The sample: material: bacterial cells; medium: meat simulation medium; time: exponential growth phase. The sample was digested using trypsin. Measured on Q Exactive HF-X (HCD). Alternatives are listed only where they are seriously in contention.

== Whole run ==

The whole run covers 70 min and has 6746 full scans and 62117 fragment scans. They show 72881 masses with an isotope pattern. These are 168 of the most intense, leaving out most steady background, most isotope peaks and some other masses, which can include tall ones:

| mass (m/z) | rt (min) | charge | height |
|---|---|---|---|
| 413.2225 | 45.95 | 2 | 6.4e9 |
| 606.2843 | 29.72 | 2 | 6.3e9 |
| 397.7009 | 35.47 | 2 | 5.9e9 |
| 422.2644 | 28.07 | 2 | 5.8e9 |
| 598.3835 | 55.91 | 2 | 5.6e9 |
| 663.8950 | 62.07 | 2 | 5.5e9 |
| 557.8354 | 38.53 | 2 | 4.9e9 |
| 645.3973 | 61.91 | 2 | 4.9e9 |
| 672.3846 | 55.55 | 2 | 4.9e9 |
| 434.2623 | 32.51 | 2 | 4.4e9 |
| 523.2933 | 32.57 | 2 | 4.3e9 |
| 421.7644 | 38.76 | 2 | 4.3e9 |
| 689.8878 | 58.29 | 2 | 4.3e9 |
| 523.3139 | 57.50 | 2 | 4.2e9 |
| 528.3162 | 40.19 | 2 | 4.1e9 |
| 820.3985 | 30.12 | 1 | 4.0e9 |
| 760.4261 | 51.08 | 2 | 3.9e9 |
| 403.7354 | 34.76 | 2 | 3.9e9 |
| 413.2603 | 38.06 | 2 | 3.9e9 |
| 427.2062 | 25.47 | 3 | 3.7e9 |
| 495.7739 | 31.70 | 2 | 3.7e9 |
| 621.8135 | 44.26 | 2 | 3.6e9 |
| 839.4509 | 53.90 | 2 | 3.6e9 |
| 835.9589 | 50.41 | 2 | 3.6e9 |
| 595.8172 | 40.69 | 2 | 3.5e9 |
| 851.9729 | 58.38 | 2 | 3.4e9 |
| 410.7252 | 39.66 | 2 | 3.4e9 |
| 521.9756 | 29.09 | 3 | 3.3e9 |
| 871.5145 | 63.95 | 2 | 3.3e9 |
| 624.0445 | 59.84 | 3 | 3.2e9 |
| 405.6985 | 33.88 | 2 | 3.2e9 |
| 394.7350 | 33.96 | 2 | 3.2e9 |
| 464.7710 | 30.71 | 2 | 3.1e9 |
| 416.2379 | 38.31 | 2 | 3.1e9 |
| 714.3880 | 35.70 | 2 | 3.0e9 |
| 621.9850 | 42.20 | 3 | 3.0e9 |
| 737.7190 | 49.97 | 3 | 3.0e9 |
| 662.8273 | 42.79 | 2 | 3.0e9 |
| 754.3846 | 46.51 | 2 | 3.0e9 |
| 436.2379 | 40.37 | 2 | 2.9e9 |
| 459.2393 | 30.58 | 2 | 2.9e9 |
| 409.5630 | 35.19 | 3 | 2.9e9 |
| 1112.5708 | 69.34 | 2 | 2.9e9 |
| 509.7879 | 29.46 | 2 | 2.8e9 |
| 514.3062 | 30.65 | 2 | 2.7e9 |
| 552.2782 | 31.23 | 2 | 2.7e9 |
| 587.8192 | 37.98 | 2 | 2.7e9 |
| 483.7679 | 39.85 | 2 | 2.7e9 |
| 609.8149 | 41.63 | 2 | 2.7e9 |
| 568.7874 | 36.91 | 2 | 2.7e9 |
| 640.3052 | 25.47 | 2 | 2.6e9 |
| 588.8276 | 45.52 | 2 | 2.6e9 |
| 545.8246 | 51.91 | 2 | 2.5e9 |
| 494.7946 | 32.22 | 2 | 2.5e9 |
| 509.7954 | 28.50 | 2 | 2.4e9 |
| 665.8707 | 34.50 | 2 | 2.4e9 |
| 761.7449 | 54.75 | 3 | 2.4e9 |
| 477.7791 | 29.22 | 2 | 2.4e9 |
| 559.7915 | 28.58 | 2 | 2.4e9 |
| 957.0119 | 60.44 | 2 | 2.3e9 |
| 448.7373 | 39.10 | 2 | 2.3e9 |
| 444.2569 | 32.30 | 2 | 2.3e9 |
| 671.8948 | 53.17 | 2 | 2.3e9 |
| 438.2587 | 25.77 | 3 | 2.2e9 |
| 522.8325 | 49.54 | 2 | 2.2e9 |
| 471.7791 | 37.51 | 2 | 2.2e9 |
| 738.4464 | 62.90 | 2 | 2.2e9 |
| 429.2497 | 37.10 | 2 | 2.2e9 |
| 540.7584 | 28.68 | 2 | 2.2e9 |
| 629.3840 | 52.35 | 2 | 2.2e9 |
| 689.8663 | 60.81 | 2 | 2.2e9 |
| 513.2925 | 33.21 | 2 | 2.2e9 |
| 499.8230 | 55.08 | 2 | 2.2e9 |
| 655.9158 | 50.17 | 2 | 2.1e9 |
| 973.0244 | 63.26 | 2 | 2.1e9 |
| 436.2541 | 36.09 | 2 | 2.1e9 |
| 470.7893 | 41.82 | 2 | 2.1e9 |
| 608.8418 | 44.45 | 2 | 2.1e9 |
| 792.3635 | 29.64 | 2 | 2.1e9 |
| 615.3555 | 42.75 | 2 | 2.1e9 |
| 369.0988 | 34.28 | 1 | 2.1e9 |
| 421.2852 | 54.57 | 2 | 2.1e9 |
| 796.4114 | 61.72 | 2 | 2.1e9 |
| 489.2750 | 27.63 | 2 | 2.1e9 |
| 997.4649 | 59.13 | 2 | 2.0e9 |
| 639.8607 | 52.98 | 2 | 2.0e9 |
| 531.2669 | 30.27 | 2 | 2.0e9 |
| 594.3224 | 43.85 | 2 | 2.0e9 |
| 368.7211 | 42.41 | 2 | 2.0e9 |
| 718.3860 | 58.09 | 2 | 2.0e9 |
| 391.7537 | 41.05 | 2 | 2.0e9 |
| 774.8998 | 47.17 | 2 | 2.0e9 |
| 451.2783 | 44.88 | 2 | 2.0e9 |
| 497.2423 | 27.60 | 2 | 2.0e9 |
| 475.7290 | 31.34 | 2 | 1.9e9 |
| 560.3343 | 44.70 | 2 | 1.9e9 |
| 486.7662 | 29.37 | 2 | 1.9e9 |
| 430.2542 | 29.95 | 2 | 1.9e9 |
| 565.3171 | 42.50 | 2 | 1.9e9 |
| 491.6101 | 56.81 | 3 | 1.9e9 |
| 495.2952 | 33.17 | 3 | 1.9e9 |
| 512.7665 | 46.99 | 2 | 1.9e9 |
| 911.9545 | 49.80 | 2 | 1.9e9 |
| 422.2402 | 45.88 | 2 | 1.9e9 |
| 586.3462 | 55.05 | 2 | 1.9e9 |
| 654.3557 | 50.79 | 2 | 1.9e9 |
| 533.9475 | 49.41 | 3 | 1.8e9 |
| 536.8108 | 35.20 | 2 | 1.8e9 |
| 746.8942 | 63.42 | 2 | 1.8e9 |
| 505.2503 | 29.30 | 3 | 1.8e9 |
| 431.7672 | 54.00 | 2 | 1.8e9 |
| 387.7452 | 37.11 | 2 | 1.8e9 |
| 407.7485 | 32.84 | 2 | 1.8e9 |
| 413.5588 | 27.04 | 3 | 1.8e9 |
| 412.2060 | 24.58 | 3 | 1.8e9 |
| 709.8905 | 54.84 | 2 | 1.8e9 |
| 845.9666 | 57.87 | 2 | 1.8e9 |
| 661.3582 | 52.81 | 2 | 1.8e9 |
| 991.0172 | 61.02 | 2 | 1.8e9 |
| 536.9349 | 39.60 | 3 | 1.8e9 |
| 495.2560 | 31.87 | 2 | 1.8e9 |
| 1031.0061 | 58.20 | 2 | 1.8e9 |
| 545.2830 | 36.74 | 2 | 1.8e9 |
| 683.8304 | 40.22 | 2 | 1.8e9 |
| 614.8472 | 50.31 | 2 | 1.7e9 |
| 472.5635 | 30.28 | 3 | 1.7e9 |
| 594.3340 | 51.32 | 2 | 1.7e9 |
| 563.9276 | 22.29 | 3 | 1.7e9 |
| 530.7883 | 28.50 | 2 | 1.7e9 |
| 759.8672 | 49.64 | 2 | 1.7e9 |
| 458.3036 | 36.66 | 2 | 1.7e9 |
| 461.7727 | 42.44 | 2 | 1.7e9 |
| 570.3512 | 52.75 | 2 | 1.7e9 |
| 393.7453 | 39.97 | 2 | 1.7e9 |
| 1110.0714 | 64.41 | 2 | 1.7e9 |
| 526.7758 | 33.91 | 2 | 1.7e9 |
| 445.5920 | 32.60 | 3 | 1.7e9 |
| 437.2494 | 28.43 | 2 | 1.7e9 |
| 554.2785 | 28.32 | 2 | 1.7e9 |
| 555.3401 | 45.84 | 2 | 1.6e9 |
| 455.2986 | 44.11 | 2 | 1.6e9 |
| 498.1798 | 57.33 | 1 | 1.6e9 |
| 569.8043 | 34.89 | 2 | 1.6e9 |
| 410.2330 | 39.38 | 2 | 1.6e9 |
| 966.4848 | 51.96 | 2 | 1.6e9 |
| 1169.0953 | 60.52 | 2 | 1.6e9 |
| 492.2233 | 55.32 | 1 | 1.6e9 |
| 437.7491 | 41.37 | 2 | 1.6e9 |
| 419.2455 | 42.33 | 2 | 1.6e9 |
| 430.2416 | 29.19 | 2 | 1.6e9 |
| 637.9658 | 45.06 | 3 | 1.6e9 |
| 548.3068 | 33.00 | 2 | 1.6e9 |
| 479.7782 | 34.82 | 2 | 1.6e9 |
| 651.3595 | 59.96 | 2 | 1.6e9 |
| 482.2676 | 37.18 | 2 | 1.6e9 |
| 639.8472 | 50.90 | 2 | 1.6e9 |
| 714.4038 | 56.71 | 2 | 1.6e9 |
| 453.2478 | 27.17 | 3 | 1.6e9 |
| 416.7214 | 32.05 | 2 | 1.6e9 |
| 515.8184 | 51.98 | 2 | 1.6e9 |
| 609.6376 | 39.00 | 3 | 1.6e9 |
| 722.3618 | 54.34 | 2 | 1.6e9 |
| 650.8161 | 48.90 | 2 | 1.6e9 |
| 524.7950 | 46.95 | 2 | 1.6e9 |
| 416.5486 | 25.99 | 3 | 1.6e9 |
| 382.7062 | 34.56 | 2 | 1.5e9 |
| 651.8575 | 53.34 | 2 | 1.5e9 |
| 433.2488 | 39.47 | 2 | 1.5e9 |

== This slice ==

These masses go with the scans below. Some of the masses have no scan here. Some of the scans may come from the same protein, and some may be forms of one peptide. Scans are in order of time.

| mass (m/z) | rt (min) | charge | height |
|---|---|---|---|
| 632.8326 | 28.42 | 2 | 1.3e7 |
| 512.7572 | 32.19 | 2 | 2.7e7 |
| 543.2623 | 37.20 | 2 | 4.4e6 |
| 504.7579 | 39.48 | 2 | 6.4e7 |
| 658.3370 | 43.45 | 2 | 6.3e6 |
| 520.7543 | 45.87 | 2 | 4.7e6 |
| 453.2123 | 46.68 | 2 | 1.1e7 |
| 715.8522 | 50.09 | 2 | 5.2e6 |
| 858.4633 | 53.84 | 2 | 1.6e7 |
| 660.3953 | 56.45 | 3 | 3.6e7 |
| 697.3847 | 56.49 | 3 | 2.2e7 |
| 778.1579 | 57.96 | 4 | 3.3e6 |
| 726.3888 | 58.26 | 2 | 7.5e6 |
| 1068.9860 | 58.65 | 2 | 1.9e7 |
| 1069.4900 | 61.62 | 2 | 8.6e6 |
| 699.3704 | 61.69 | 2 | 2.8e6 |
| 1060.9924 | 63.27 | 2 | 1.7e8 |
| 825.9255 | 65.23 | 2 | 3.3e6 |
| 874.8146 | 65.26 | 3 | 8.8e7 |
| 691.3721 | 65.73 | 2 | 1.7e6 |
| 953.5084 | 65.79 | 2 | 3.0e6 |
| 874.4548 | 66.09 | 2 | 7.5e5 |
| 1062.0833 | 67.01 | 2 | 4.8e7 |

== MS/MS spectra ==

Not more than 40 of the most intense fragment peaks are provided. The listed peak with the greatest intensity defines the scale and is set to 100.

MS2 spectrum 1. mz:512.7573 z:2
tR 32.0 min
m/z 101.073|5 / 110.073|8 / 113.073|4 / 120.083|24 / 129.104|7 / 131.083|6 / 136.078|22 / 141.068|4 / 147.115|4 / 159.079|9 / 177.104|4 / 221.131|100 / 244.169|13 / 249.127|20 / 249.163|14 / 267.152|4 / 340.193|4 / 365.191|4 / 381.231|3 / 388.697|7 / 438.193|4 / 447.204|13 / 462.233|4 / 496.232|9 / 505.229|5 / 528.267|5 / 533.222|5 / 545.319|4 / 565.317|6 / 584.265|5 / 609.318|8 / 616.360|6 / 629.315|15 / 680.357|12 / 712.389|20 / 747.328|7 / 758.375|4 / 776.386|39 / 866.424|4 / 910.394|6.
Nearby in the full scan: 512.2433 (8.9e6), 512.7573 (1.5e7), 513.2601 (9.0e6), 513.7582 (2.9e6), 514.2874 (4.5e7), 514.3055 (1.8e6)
Peak annotations: y1 = 147.115, y2 = 244.169, y3 = 381.231, y4 = 528.267, y5 = 629.315, y6 = 776.386, y6(2+) = 388.697, y7(2+) = 462.233, b2 = 249.127, y1-H2O = 129.104, y5-CH4SO = 565.317, y6-CH4SO = 712.389, y6-H2O = 758.375, a2 = 221.131, int. FTM[+15.9949]H = 533.222, immonium H = 110.073, immonium F = 120.083
Peptide: TFFTM[+15.9949]HPK
Probability correct: 99%
Competing matches: none

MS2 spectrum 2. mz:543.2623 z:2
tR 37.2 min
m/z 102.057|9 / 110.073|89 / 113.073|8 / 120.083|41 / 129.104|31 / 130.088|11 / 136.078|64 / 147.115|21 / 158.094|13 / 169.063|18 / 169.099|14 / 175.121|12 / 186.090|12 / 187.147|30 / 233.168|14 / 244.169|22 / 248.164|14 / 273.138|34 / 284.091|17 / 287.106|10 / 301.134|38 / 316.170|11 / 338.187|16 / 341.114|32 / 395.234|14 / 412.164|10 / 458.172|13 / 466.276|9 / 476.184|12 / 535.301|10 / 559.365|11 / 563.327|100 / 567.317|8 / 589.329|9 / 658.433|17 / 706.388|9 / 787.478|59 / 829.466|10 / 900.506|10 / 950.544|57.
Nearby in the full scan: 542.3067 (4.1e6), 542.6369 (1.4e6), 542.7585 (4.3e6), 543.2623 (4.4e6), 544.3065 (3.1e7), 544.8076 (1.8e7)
Peak annotations: y1 = 147.115, y2 = 248.164, y3 = 395.234, y5 = 563.327, y1-NH3 = 130.088, b2-H2O = 169.063, b3-H2O = 284.091, b4-H2O = 341.114, a1 = 102.057, immonium F = 120.083, immonium Y = 136.078
Peptide: EGDGYPAFTK as its M+1 isotope
Probability correct: 75%
Competing matches: none

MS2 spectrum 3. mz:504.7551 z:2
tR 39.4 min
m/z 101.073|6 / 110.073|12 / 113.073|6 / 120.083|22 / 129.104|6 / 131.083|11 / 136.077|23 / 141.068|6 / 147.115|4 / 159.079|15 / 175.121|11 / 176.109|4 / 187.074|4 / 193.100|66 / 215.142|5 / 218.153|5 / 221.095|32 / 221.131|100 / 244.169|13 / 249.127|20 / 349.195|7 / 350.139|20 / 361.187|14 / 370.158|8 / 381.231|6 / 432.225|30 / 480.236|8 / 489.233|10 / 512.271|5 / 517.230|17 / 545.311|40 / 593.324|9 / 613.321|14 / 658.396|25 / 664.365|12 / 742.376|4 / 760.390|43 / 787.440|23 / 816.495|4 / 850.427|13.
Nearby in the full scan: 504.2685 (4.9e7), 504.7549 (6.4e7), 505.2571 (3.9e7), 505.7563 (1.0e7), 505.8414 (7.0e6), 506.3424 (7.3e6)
Against scan 1, the neutral mass is about 16.00 Da lighter. Recurring here: that scan's b2, y1, y2 and y3. Shifted by that mass: scan 1's y4 to 512.271, y5 to 613.321, y6 to 760.390.
Peak annotations: y1 = 147.115, y2 = 244.169, y3 = 381.231, y4 = 512.271, y5 = 613.321, y6 = 760.390, b2 = 249.127, y1-H2O = 129.104, y6-H2O = 742.376, a2 = 221.131, int. TMH = 370.158, int. FTMH = 517.230, immonium H = 110.073, immonium F = 120.083
Peptide: TFFTMHPK
Probability correct: 90%
Competing matches: none

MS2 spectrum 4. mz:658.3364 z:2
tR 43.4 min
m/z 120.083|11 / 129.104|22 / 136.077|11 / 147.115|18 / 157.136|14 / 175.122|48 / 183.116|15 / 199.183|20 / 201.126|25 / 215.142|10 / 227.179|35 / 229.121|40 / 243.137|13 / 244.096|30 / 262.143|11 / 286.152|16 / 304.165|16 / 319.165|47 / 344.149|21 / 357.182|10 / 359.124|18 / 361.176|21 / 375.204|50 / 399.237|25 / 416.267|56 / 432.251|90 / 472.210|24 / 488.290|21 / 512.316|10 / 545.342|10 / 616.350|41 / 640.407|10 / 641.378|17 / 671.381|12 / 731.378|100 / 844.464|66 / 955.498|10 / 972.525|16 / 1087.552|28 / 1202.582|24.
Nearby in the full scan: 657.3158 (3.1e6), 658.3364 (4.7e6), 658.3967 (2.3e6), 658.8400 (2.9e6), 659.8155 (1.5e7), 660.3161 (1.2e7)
Peak annotations: y1 = 175.122, y2 = 304.165, y3 = 375.204, y4 = 488.290, y5 = 616.350, y6 = 731.378, y7 = 844.464, y8 = 972.525, y9 = 1087.552, y10 = 1202.582, b2 = 229.121, b3 = 344.149, b4 = 472.210, y2-H2O = 286.152, y8-NH3 = 955.498, a2 = 201.126, int. DQ = 244.096, int. DQL = 357.182, int. DDQ = 359.124
Peptide: LDDQLDQIAER
Probability correct: 99%
Competing matches: none

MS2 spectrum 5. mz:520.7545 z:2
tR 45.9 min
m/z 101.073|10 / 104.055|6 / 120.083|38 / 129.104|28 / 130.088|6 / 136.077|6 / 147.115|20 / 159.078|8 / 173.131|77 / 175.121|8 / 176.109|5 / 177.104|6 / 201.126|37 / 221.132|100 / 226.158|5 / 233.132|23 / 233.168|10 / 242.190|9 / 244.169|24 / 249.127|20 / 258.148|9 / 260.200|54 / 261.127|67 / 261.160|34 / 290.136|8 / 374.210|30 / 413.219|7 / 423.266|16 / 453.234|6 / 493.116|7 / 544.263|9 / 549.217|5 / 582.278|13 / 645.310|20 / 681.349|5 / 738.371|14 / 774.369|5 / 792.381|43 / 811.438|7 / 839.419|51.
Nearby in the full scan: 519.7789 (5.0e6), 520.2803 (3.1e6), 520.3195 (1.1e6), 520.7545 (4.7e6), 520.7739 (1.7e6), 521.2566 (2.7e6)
Against scan 3, the neutral mass is about 32.00 Da heavier. Shared peaks include scan 3's b2, y1 and y2. Shifted by that mass: that scan's y4 to 544.263, y5 to 645.310, y6 to 792.381.
Peak annotations: y1 = 147.115, y2 = 244.169, y4 = 544.263, y5 = 645.310, y6 = 792.381, b2 = 249.127, y1-H2O = 129.104, y1-NH3 = 130.088, y2-H2O = 226.158, y6-H2O = 774.369, a2 = 221.132, int. FTM[+31.9898]H = 549.217, immonium M = 104.055, immonium F = 120.083
Peptide: TFFTM[+31.9898]HPK
Probability correct: 65%
Competing matches: none

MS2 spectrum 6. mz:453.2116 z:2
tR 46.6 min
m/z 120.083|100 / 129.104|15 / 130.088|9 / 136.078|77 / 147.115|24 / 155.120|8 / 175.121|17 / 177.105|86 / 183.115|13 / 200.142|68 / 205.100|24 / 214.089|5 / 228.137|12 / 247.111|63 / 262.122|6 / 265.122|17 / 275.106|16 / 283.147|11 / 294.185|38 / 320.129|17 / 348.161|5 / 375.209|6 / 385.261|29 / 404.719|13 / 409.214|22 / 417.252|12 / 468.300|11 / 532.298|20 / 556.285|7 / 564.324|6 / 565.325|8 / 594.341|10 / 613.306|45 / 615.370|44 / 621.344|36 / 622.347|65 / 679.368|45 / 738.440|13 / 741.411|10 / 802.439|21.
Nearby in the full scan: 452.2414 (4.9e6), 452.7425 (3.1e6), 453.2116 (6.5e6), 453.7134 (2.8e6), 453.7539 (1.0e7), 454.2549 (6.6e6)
Peak annotations: y1 = 147.115, y2 = 294.185, y3 = 409.214, y4 = 556.285, y5 = 613.306, y1-H2O = 129.104, y1-NH3 = 130.088, b2-H2O = 275.106, a2 = 265.122, int. GFD = 320.129, immonium F = 120.083, immonium Y = 136.078
Peptide: EYGFDFK
Probability correct: 99%
Competing matches: none
Likely interfering peptide: NLFM[+15.9949]PIR, charge 2, m/z 453.75; its peaks: y1 = 175.121, b2 = 228.137, b3 = 375.209, y3 = 385.261, y4 = 532.298, y5 = 679.368

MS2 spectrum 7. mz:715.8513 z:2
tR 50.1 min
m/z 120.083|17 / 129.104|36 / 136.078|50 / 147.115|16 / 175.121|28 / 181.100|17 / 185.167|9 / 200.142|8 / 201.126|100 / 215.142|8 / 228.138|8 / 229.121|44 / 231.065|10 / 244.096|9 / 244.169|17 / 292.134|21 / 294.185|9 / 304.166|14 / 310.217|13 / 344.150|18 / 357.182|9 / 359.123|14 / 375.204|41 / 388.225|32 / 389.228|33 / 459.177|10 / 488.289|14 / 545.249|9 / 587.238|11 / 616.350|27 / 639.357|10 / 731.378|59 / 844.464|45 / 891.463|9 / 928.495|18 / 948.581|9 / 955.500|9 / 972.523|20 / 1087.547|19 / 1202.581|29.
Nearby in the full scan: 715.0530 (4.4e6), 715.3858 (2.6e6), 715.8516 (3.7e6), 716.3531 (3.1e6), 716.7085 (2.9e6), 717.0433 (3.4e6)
Relative to scan 4, the neutral mass is about 115.03 Da heavier. Recurring here: scan 4's y3, y4, y5, y6, y7, y8, y9 and y10. Moved by the same mass: that scan's b2 to 344.150 (b3 here), b3 to 459.177 (b4 here), b4 to 587.238 (b5 here).
Peak annotations: y1 = 175.121, y2 = 304.166, y3 = 375.204, y4 = 488.289, y5 = 616.350, y6 = 731.378, y7 = 844.464, y8 = 972.523, y9 = 1087.547, y10 = 1202.581, b2 = 229.121, b3 = 344.150, b4 = 459.177, b5 = 587.238, y8-NH3 = 955.500, a2 = 201.126, int. DD = 231.065, int. DQ = 244.096, int. DQL = 357.182, int. DDQ = 359.123
Peptide: DLDDQLDQIAER
Probability correct: 99%
Competing matches: none

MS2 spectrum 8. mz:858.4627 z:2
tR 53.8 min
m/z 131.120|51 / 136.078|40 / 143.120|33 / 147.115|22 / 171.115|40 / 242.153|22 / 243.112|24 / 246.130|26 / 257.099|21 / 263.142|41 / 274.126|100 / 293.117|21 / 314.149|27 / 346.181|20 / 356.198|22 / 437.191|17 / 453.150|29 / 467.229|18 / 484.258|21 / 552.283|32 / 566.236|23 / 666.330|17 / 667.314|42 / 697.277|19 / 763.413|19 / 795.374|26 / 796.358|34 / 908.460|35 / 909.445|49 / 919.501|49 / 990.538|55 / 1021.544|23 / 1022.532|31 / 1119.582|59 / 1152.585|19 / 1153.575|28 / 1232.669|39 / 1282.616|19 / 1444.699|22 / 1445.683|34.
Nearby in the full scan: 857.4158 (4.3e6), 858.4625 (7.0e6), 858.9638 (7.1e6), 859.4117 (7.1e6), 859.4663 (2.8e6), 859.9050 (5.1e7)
Peak annotations: y1 = 147.115, y6 = 763.413, y8 = 919.501, y9 = 990.538, y10 = 1119.582, y11 = 1232.669, b2 = 171.115, b3 = 242.153, b4 = 356.198, b5 = 484.258, b5-NH3 = 467.229, a2 = 143.120, int. ANQ = 314.149
Peptide: AVANQLEAGVDTTWLK
Probability correct: 99%
Competing matches: none
Likely interfering peptide: LC[+57.0215]YEMLLENGYNAK, charge 2, m/z 859.41; its peaks: b2 = 274.126, b3 = 437.191, y5 = 552.283, b4 = 566.236, y6 = 666.330, b5 = 697.277, y7 = 795.374, y8 = 908.460, y9 = 1021.544, y10 = 1152.585, y12 = 1444.699

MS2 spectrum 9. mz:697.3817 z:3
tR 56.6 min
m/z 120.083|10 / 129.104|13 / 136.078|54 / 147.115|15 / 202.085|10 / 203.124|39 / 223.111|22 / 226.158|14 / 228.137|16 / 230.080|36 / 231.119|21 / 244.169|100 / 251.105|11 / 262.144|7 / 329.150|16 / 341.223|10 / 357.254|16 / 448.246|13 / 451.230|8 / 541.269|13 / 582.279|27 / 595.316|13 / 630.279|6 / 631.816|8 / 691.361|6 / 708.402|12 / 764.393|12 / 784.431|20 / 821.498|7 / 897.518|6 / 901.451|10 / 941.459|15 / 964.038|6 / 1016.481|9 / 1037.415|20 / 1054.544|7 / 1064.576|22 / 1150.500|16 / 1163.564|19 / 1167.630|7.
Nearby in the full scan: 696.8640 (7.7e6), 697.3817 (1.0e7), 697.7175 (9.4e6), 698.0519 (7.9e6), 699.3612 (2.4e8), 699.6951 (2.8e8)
Peak annotations: y1 = 147.115, y2 = 244.169, y7 = 784.431, y8 = 897.518, y18(2+) = 964.038, b2 = 251.105, y1-H2O = 129.104, y2-H2O = 226.158, a2 = 223.111, int. PAEKD = 541.269, immonium Y = 136.078
Peptide: YSGTDLTTLLQLPAEKDPK
Probability correct: 90%
Competing matches: none
Likely interfering peptide: NDVDQLLFSVDK, charge 2, m/z 696.86; its peaks: b2 = 230.080, y2 = 262.144, b3 = 329.150, y4 = 448.246, y5 = 595.316, y6 = 708.402, y9 = 1064.576

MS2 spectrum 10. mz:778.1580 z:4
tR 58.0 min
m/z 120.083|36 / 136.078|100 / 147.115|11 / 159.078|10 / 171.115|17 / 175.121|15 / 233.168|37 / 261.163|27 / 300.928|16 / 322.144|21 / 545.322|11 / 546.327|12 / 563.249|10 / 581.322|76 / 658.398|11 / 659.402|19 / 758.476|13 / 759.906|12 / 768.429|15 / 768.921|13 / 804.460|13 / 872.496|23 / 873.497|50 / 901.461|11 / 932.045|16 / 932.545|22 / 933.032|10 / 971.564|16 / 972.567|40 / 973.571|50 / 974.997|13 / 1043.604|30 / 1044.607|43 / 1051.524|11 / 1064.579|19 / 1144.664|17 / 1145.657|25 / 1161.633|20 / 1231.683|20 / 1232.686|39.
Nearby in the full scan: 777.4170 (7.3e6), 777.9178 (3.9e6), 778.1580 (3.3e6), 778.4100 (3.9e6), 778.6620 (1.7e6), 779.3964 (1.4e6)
Peak annotations: y1 = 147.115, y8 = 804.460, y10 = 1064.579, y11 = 1161.633, y11(2+) = 581.322, b2 = 171.115, b15(2+) = 901.461, b16(2+) = 974.997, immonium F = 120.083, immonium Y = 136.078
Peptide: IGSYNLQILEDDRHFFPPYDASLVATK
Probability correct: 60%
Competing matches: none

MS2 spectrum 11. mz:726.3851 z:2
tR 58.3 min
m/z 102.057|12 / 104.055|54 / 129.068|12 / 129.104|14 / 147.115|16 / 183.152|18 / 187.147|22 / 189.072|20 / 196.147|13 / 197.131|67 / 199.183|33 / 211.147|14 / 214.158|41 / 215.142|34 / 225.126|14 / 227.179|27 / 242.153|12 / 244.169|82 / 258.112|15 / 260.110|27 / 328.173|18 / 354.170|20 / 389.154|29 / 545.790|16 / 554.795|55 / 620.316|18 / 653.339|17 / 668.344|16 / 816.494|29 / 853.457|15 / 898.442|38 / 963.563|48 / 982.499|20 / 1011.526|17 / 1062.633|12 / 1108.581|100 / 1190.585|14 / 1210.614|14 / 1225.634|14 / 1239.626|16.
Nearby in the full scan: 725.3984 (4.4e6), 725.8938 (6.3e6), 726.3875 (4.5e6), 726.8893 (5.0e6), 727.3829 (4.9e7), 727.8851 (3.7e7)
Peak annotations: none made
Peptide: unknown

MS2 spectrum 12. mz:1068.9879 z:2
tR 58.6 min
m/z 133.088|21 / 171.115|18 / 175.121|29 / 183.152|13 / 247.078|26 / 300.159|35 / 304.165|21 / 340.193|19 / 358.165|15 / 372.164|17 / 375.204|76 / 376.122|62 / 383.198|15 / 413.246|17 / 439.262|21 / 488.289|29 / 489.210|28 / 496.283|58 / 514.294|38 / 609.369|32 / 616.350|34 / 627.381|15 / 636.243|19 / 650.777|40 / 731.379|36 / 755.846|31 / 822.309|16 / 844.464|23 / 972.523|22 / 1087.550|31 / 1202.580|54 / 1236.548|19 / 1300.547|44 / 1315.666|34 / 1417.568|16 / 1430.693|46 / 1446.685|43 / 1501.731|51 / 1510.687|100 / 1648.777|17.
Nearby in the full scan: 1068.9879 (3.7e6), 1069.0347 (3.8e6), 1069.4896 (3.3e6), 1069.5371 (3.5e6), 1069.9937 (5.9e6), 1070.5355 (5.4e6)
Relative to scan 7, the neutral mass is about 706.27 Da heavier. Recurring here: scan 7's y3, y4, y5, y6, y7, y8, y9 and y10.
Peak annotations: y1 = 175.121, y2 = 304.165, y3 = 375.204, y4 = 488.289, y5 = 616.350, y6 = 731.379, y7 = 844.464, y8 = 972.523, y9 = 1087.550, y10 = 1202.580, y11 = 1315.666, y12 = 1430.693, y13 = 1501.731, y14 = 1648.777, b2 = 247.078, b3 = 376.122, b4 = 489.210, b5 = 636.243, b7 = 822.309, int. DEL = 358.165
Peptide: MDELM[+15.9949]ADLDDQLDQIAER
Probability correct: 99%
Competing matches: none
Likely interfering peptide: GIEITLPLPQM[+15.9949]GYDEAMSR, charge 2, m/z 1069.04; its peaks: b2 = 171.115, b3 = 300.159, b4 = 413.246, b5 = 514.294, b6 = 627.381, y11 = 1300.547, y13 = 1510.687

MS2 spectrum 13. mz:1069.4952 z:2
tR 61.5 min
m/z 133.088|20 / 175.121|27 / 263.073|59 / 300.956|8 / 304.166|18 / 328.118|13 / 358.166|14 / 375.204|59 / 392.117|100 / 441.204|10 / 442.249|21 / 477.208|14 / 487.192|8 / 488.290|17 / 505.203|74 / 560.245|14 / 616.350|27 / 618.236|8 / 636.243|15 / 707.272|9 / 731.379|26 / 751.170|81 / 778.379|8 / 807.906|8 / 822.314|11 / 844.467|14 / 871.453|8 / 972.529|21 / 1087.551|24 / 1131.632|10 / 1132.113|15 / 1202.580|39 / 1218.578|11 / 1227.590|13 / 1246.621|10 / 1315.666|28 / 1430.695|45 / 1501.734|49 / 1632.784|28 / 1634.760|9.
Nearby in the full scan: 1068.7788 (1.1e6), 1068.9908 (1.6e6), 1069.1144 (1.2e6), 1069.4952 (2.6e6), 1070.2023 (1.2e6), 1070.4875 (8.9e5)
Peak annotations: y1 = 175.121, y2 = 304.166, y3 = 375.204, y4 = 488.290, y5 = 616.350, y6 = 731.379, y7 = 844.467, y8 = 972.529, y9 = 1087.551, y10 = 1202.580, y11 = 1315.666, y12 = 1430.695, y13 = 1501.734, y14 = 1632.784, b2 = 263.073, b3 = 392.117, b4 = 505.203, b5 = 636.243, b7 = 822.314, b3-CH4SO = 328.118, b4-CH4SO = 441.204, b4-H2O = 487.192, b5-H2O = 618.236, a4 = 477.208, int. DEL = 358.166
Peptide: M[+15.9949]DELMADLDDQLDQIAER as its M+1 isotope
Probability correct: 99%
Competing matches: none

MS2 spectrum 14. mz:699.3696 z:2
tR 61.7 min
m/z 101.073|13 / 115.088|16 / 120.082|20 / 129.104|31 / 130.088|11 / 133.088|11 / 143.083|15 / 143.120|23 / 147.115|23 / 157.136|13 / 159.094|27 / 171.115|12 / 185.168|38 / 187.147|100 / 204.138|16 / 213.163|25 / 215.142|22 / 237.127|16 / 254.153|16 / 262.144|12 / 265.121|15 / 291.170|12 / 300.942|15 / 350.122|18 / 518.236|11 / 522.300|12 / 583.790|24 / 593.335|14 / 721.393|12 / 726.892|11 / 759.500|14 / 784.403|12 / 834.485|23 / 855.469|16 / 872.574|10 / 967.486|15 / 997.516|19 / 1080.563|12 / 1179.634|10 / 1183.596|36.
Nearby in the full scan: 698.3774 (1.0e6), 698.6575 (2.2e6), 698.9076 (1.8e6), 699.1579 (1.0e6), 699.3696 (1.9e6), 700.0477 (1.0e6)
Peak annotations: y1 = 147.115, y2 = 262.144, y4 = 522.300, y5 = 593.335, y6 = 721.393, y7 = 834.485, y8 = 997.516, y9 = 1183.596, b2 = 215.142, y1-H2O = 129.104, y1-NH3 = 130.088, y9-NH3(2+) = 583.790, a2 = 187.147, int. WM[+31.9898] = 350.122, immonium Q = 101.073, immonium F = 120.082, immonium W = 159.094
Peptide: TIWM[+31.9898]LQAFLDK
Probability correct: 85%
Competing matches: TIW[+31.9898]MLQAFLDK (5%)
Positional isomers that this scan does not fully resolve.

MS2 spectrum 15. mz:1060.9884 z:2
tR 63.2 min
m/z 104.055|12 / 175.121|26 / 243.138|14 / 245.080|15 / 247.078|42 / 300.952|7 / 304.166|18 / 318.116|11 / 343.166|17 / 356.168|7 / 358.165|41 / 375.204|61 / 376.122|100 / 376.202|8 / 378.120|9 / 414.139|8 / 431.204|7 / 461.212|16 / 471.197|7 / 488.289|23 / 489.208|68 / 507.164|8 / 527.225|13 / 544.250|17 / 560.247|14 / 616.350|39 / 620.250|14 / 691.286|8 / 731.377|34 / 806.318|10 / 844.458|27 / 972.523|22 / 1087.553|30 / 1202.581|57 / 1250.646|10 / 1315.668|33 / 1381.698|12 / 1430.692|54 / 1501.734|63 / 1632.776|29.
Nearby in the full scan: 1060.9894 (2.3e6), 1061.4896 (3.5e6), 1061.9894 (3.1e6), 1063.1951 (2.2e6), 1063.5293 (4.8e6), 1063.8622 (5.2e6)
Compared with scan 12, this peptide measures about 16.00 Da lighter. Recurring here: scan 12's y6, y7, y8, y9, y10, y11, y12 and y13. Moved by the same mass: scan 12's b5 to 620.250, b7 to 806.318, y14 to 1632.776.
Peak annotations: y1 = 175.121, y2 = 304.166, y3 = 375.204, y4 = 488.289, y5 = 616.350, y6 = 731.377, y7 = 844.458, y8 = 972.523, y9 = 1087.553, y10 = 1202.581, y11 = 1315.668, y12 = 1430.692, y13 = 1501.734, y14 = 1632.776, b2 = 247.078, b3 = 376.122, b4 = 489.208, b5 = 620.250, b6 = 691.286, b7 = 806.318, b4-H2O = 471.197, a4 = 461.212, int. EL = 243.138, int. DE = 245.080, int. MAD = 318.116, int. DEL = 358.165, int. LMAD = 431.204, immonium M = 104.055
Peptide: MDELMADLDDQLDQIAER
Probability correct: 99%
Competing matches: none

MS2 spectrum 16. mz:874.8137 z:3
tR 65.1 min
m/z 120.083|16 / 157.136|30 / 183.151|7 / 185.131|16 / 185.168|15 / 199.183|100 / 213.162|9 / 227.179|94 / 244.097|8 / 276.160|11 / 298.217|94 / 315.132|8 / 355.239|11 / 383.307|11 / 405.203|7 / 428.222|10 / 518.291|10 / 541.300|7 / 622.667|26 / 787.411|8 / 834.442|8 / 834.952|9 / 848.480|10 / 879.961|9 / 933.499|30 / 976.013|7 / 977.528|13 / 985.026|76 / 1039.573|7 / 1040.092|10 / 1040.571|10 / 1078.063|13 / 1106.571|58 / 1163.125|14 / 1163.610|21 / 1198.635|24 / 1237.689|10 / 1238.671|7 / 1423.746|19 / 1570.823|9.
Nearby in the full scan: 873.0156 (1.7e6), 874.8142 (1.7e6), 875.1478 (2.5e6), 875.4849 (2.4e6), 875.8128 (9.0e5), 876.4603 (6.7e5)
Peak annotations: y2 = 276.160, y3 = 405.203, y4 = 518.291, y7 = 848.480, y8 = 977.528, y10 = 1237.689, y12 = 1423.746, y13 = 1570.823, y15(2+) = 879.961, y17(2+) = 985.026, y19(2+) = 1078.063, y20(2+) = 1106.571, y21(2+) = 1163.125, y22(2+) = 1198.635, b2 = 227.179, b3 = 298.217, b23(2+) = 1238.671, y17-H2O(2+) = 976.013, a2 = 199.183, int. IA-CO = 157.136, int. IA = 185.131, int. GGE = 244.097, int. IAIG = 355.239, immonium F = 120.083
Peptide: LIAIGGEPLSTFGEFLETTKLEEK
Probability correct: 99%
Competing matches: none

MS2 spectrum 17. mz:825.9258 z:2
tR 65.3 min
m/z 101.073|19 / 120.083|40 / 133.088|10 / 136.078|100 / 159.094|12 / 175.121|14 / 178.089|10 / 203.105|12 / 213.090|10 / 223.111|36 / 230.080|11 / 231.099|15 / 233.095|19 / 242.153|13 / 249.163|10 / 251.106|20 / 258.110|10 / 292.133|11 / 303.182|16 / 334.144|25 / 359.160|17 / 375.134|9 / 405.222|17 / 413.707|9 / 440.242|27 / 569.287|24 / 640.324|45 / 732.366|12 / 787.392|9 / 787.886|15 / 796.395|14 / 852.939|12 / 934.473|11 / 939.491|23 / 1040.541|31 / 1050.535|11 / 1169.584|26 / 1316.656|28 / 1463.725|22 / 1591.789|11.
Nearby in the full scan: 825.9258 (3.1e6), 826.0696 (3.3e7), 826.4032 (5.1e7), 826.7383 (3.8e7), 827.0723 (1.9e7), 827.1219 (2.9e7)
Peak annotations: none made
Peptide: unknown

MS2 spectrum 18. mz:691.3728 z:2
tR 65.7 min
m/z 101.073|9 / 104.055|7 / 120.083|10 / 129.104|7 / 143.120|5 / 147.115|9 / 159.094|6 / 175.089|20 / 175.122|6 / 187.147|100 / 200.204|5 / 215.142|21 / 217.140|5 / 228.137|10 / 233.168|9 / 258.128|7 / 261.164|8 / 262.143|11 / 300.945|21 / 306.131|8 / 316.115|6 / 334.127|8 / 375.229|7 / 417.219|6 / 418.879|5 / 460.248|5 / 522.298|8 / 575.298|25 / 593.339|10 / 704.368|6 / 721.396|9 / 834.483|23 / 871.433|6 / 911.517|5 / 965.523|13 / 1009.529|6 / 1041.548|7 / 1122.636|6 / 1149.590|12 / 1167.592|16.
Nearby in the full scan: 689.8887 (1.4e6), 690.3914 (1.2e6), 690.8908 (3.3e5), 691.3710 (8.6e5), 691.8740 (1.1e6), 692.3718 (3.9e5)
Against scan 14, the neutral mass is about 15.99 Da lighter. Shared peaks include scan 14's b2, y1, y2, y4, y5, y6 and y7. Moved by the same mass: scan 14's y9 to 1167.592.
Peak annotations: y1 = 147.115, y2 = 262.143, y3 = 375.229, y4 = 522.298, y5 = 593.339, y6 = 721.396, y7 = 834.483, y8 = 965.523, y9 = 1167.592, b2 = 215.142, b3 = 417.219, y1-H2O = 129.104, y6-NH3 = 704.368, y9-H2O = 1149.590, y9-H2O(2+) = 575.298, a2 = 187.147, int. FL-CO = 233.168, int. FL = 261.164, int. W[+15.9949]M-CO = 306.131, int. W[+15.9949]M = 334.127, immonium Q = 101.073, immonium M = 104.055, immonium F = 120.083, immonium W = 159.094
Peptide: TIW[+15.9949]MLQAFLDK
Probability correct: 85%
Competing matches: TIWM[+15.9949]LQAFLDK (10%)
Positional isomers that this scan does not fully resolve.

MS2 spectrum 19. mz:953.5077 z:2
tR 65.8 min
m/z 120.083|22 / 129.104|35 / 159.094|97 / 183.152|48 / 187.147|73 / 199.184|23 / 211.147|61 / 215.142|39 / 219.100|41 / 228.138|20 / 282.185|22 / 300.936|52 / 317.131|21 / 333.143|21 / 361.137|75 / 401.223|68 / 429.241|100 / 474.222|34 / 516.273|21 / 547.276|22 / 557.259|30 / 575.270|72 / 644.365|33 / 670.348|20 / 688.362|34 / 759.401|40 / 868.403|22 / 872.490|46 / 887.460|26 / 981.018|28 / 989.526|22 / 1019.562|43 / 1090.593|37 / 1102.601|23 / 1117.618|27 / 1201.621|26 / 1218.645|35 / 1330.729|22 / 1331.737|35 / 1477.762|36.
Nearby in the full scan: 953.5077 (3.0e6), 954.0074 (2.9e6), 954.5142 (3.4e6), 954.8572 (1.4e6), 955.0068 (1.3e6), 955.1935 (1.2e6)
Peak annotations: none made
Peptide: no peptide assigned

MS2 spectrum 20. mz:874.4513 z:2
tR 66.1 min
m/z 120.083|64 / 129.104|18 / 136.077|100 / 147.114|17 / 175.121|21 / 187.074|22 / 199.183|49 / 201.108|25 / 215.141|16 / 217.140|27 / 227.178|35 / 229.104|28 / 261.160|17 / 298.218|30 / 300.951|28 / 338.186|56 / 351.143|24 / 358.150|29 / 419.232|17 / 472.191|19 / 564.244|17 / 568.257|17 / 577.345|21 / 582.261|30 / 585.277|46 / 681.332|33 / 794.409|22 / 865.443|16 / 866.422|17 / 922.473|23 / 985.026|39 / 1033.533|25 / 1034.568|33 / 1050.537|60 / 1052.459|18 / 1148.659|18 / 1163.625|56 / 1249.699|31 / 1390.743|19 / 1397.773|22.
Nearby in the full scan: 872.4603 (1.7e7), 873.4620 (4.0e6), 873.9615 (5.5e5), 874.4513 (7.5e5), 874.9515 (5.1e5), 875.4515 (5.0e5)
Peak annotations: y1 = 175.121, y2 = 338.186, y4 = 582.261, y5 = 681.332, y6 = 794.409, y7 = 922.473, y8 = 1050.537, y9 = 1163.625, y11 = 1390.743, b2 = 229.104, b3 = 358.150, b4 = 472.191, b5 = 585.277, y4-H2O = 564.244, b5-NH3 = 568.257, a2 = 201.108, precursor-H2O(2+) = 865.443, int. LI-CO = 199.183, int. LI = 227.178, immonium Y = 136.077
Peptide: PMENLIQQLVEDYR
Probability correct: 99%
Competing matches: none

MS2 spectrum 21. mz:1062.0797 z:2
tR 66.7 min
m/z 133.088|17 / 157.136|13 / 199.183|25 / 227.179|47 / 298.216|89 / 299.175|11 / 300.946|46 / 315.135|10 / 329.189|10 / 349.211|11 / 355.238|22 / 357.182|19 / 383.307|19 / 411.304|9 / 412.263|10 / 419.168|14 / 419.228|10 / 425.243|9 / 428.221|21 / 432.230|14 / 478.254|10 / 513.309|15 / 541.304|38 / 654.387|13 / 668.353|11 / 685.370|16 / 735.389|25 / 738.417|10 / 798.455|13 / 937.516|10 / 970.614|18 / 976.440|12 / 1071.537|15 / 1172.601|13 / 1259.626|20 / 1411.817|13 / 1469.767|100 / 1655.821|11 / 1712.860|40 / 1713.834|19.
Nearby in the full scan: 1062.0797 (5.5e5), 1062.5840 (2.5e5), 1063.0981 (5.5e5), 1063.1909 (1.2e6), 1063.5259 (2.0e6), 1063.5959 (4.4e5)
Against scan 16, this peptide measures about 499.27 Da lighter. Shared peaks include that scan's b2 and b3. Shifted by that mass, divided by the ion's charge: that scan's y7 to 349.211 (y3 here), y8 to 478.254 (y4 here), y10 to 738.417 (y6 here), y13 to 1071.537 (y9 here), y17(2+) to 735.389 (y13(2+) here).
Peak annotations: y3 = 349.211, y4 = 478.254, y6 = 738.417, y9 = 1071.537, y10 = 1172.601, y11 = 1259.626, y13 = 1469.767, y13(2+) = 735.389, y15 = 1655.821, y16 = 1712.860, b2 = 227.179, b3 = 298.216, b4 = 411.304, b7 = 654.387, a2 = 199.183, a4 = 383.307, int. AIGG = 299.175, int. IAIG = 355.238, int. IGGE = 357.182
Peptide: LIAIGGEPLSTFGEFLETTK
Probability correct: 99%
Competing matches: none

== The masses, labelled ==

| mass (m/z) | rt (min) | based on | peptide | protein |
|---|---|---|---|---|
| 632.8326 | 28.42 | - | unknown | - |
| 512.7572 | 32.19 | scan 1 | TFFTM[+15.9949]HPK | DNA starvation/stationary phase protection protein (A0A7Z8CY19) |
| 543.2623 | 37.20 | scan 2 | EGDGYPAFTK as its M+1 isotope (uncertain) | Osmoprotectant ABC transporter substrate-binding protein (A0A2R8A0Q5), if the peptide is right |
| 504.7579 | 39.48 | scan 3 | TFFTMHPK | DNA starvation/stationary phase protection protein (A0A7Z8CY19) |
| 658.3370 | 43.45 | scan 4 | LDDQLDQIAER | DNA starvation/stationary phase protection protein (A0A7Z8CY19) |
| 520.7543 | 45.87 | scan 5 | TFFTM[+31.9898]HPK (uncertain) | DNA starvation/stationary phase protection protein (A0A7Z8CY19), if the peptide is right |
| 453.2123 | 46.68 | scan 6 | EYGFDFK | Osmoprotectant ABC transporter substrate-binding protein (A0A2R8A0Q5) |
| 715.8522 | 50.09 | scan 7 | DLDDQLDQIAER | DNA starvation/stationary phase protection protein (A0A7Z8CY19) |
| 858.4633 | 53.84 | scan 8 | AVANQLEAGVDTTWLK | Osmoprotectant ABC transporter substrate-binding protein (A0A2R8A0Q5) |
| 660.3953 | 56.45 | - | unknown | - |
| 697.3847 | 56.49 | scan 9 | YSGTDLTTLLQLPAEKDPK | Osmoprotectant ABC transporter substrate-binding protein (A0A2R8A0Q5) |
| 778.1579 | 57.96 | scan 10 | IGSYNLQILEDDRHFFPPYDASLVATK (uncertain) | Osmoprotectant ABC transporter substrate-binding protein (A0A2R8A0Q5), if the peptide is right |
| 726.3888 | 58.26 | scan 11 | unknown | - |
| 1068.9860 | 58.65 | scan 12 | MDELM[+15.9949]ADLDDQLDQIAER | DNA starvation/stationary phase protection protein (A0A7Z8CY19) |
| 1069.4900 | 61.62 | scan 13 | M[+15.9949]DELMADLDDQLDQIAER as its M+1 isotope | DNA starvation/stationary phase protection protein (A0A7Z8CY19) |
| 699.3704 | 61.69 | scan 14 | TIWM[+31.9898]LQAFLDK (site uncertain) | DNA starvation/stationary phase protection protein (A0A7Z8CY19) |
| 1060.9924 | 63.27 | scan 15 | MDELMADLDDQLDQIAER | DNA starvation/stationary phase protection protein (A0A7Z8CY19) |
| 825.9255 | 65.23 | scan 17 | unknown | - |
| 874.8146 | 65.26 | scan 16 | LIAIGGEPLSTFGEFLETTKLEEK | DNA starvation/stationary phase protection protein (A0A7Z8CY19) |
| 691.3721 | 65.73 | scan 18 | TIW[+15.9949]MLQAFLDK (site uncertain) | DNA starvation/stationary phase protection protein (A0A7Z8CY19) |
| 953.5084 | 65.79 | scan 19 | unknown | - |
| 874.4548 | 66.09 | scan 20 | PMENLIQQLVEDYR | DNA starvation/stationary phase protection protein (A0A7Z8CY19) |
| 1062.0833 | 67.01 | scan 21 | LIAIGGEPLSTFGEFLETTK | DNA starvation/stationary phase protection protein (A0A7Z8CY19) |

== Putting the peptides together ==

- Scans 1, 3, 4, 7, 12, 13, 14, 15, 16, 18, 20 and 21: 8 peptides of DNA starvation/stationary phase protection protein (CKN69_08575, A0A7Z8CY19). These scans cover residues 37-86, 93-106 and 141-151 of its 156 residues. Scan 5 may belong here too.
- Scans 6, 8 and 9: 3 peptides of Osmoprotectant ABC transporter substrate-binding protein (CKN69_10920, A0A2R8A0Q5). These scans cover residues 92-110, 160-175 and 187-193 of its 304 residues. Scans 2 and 10 may belong here too.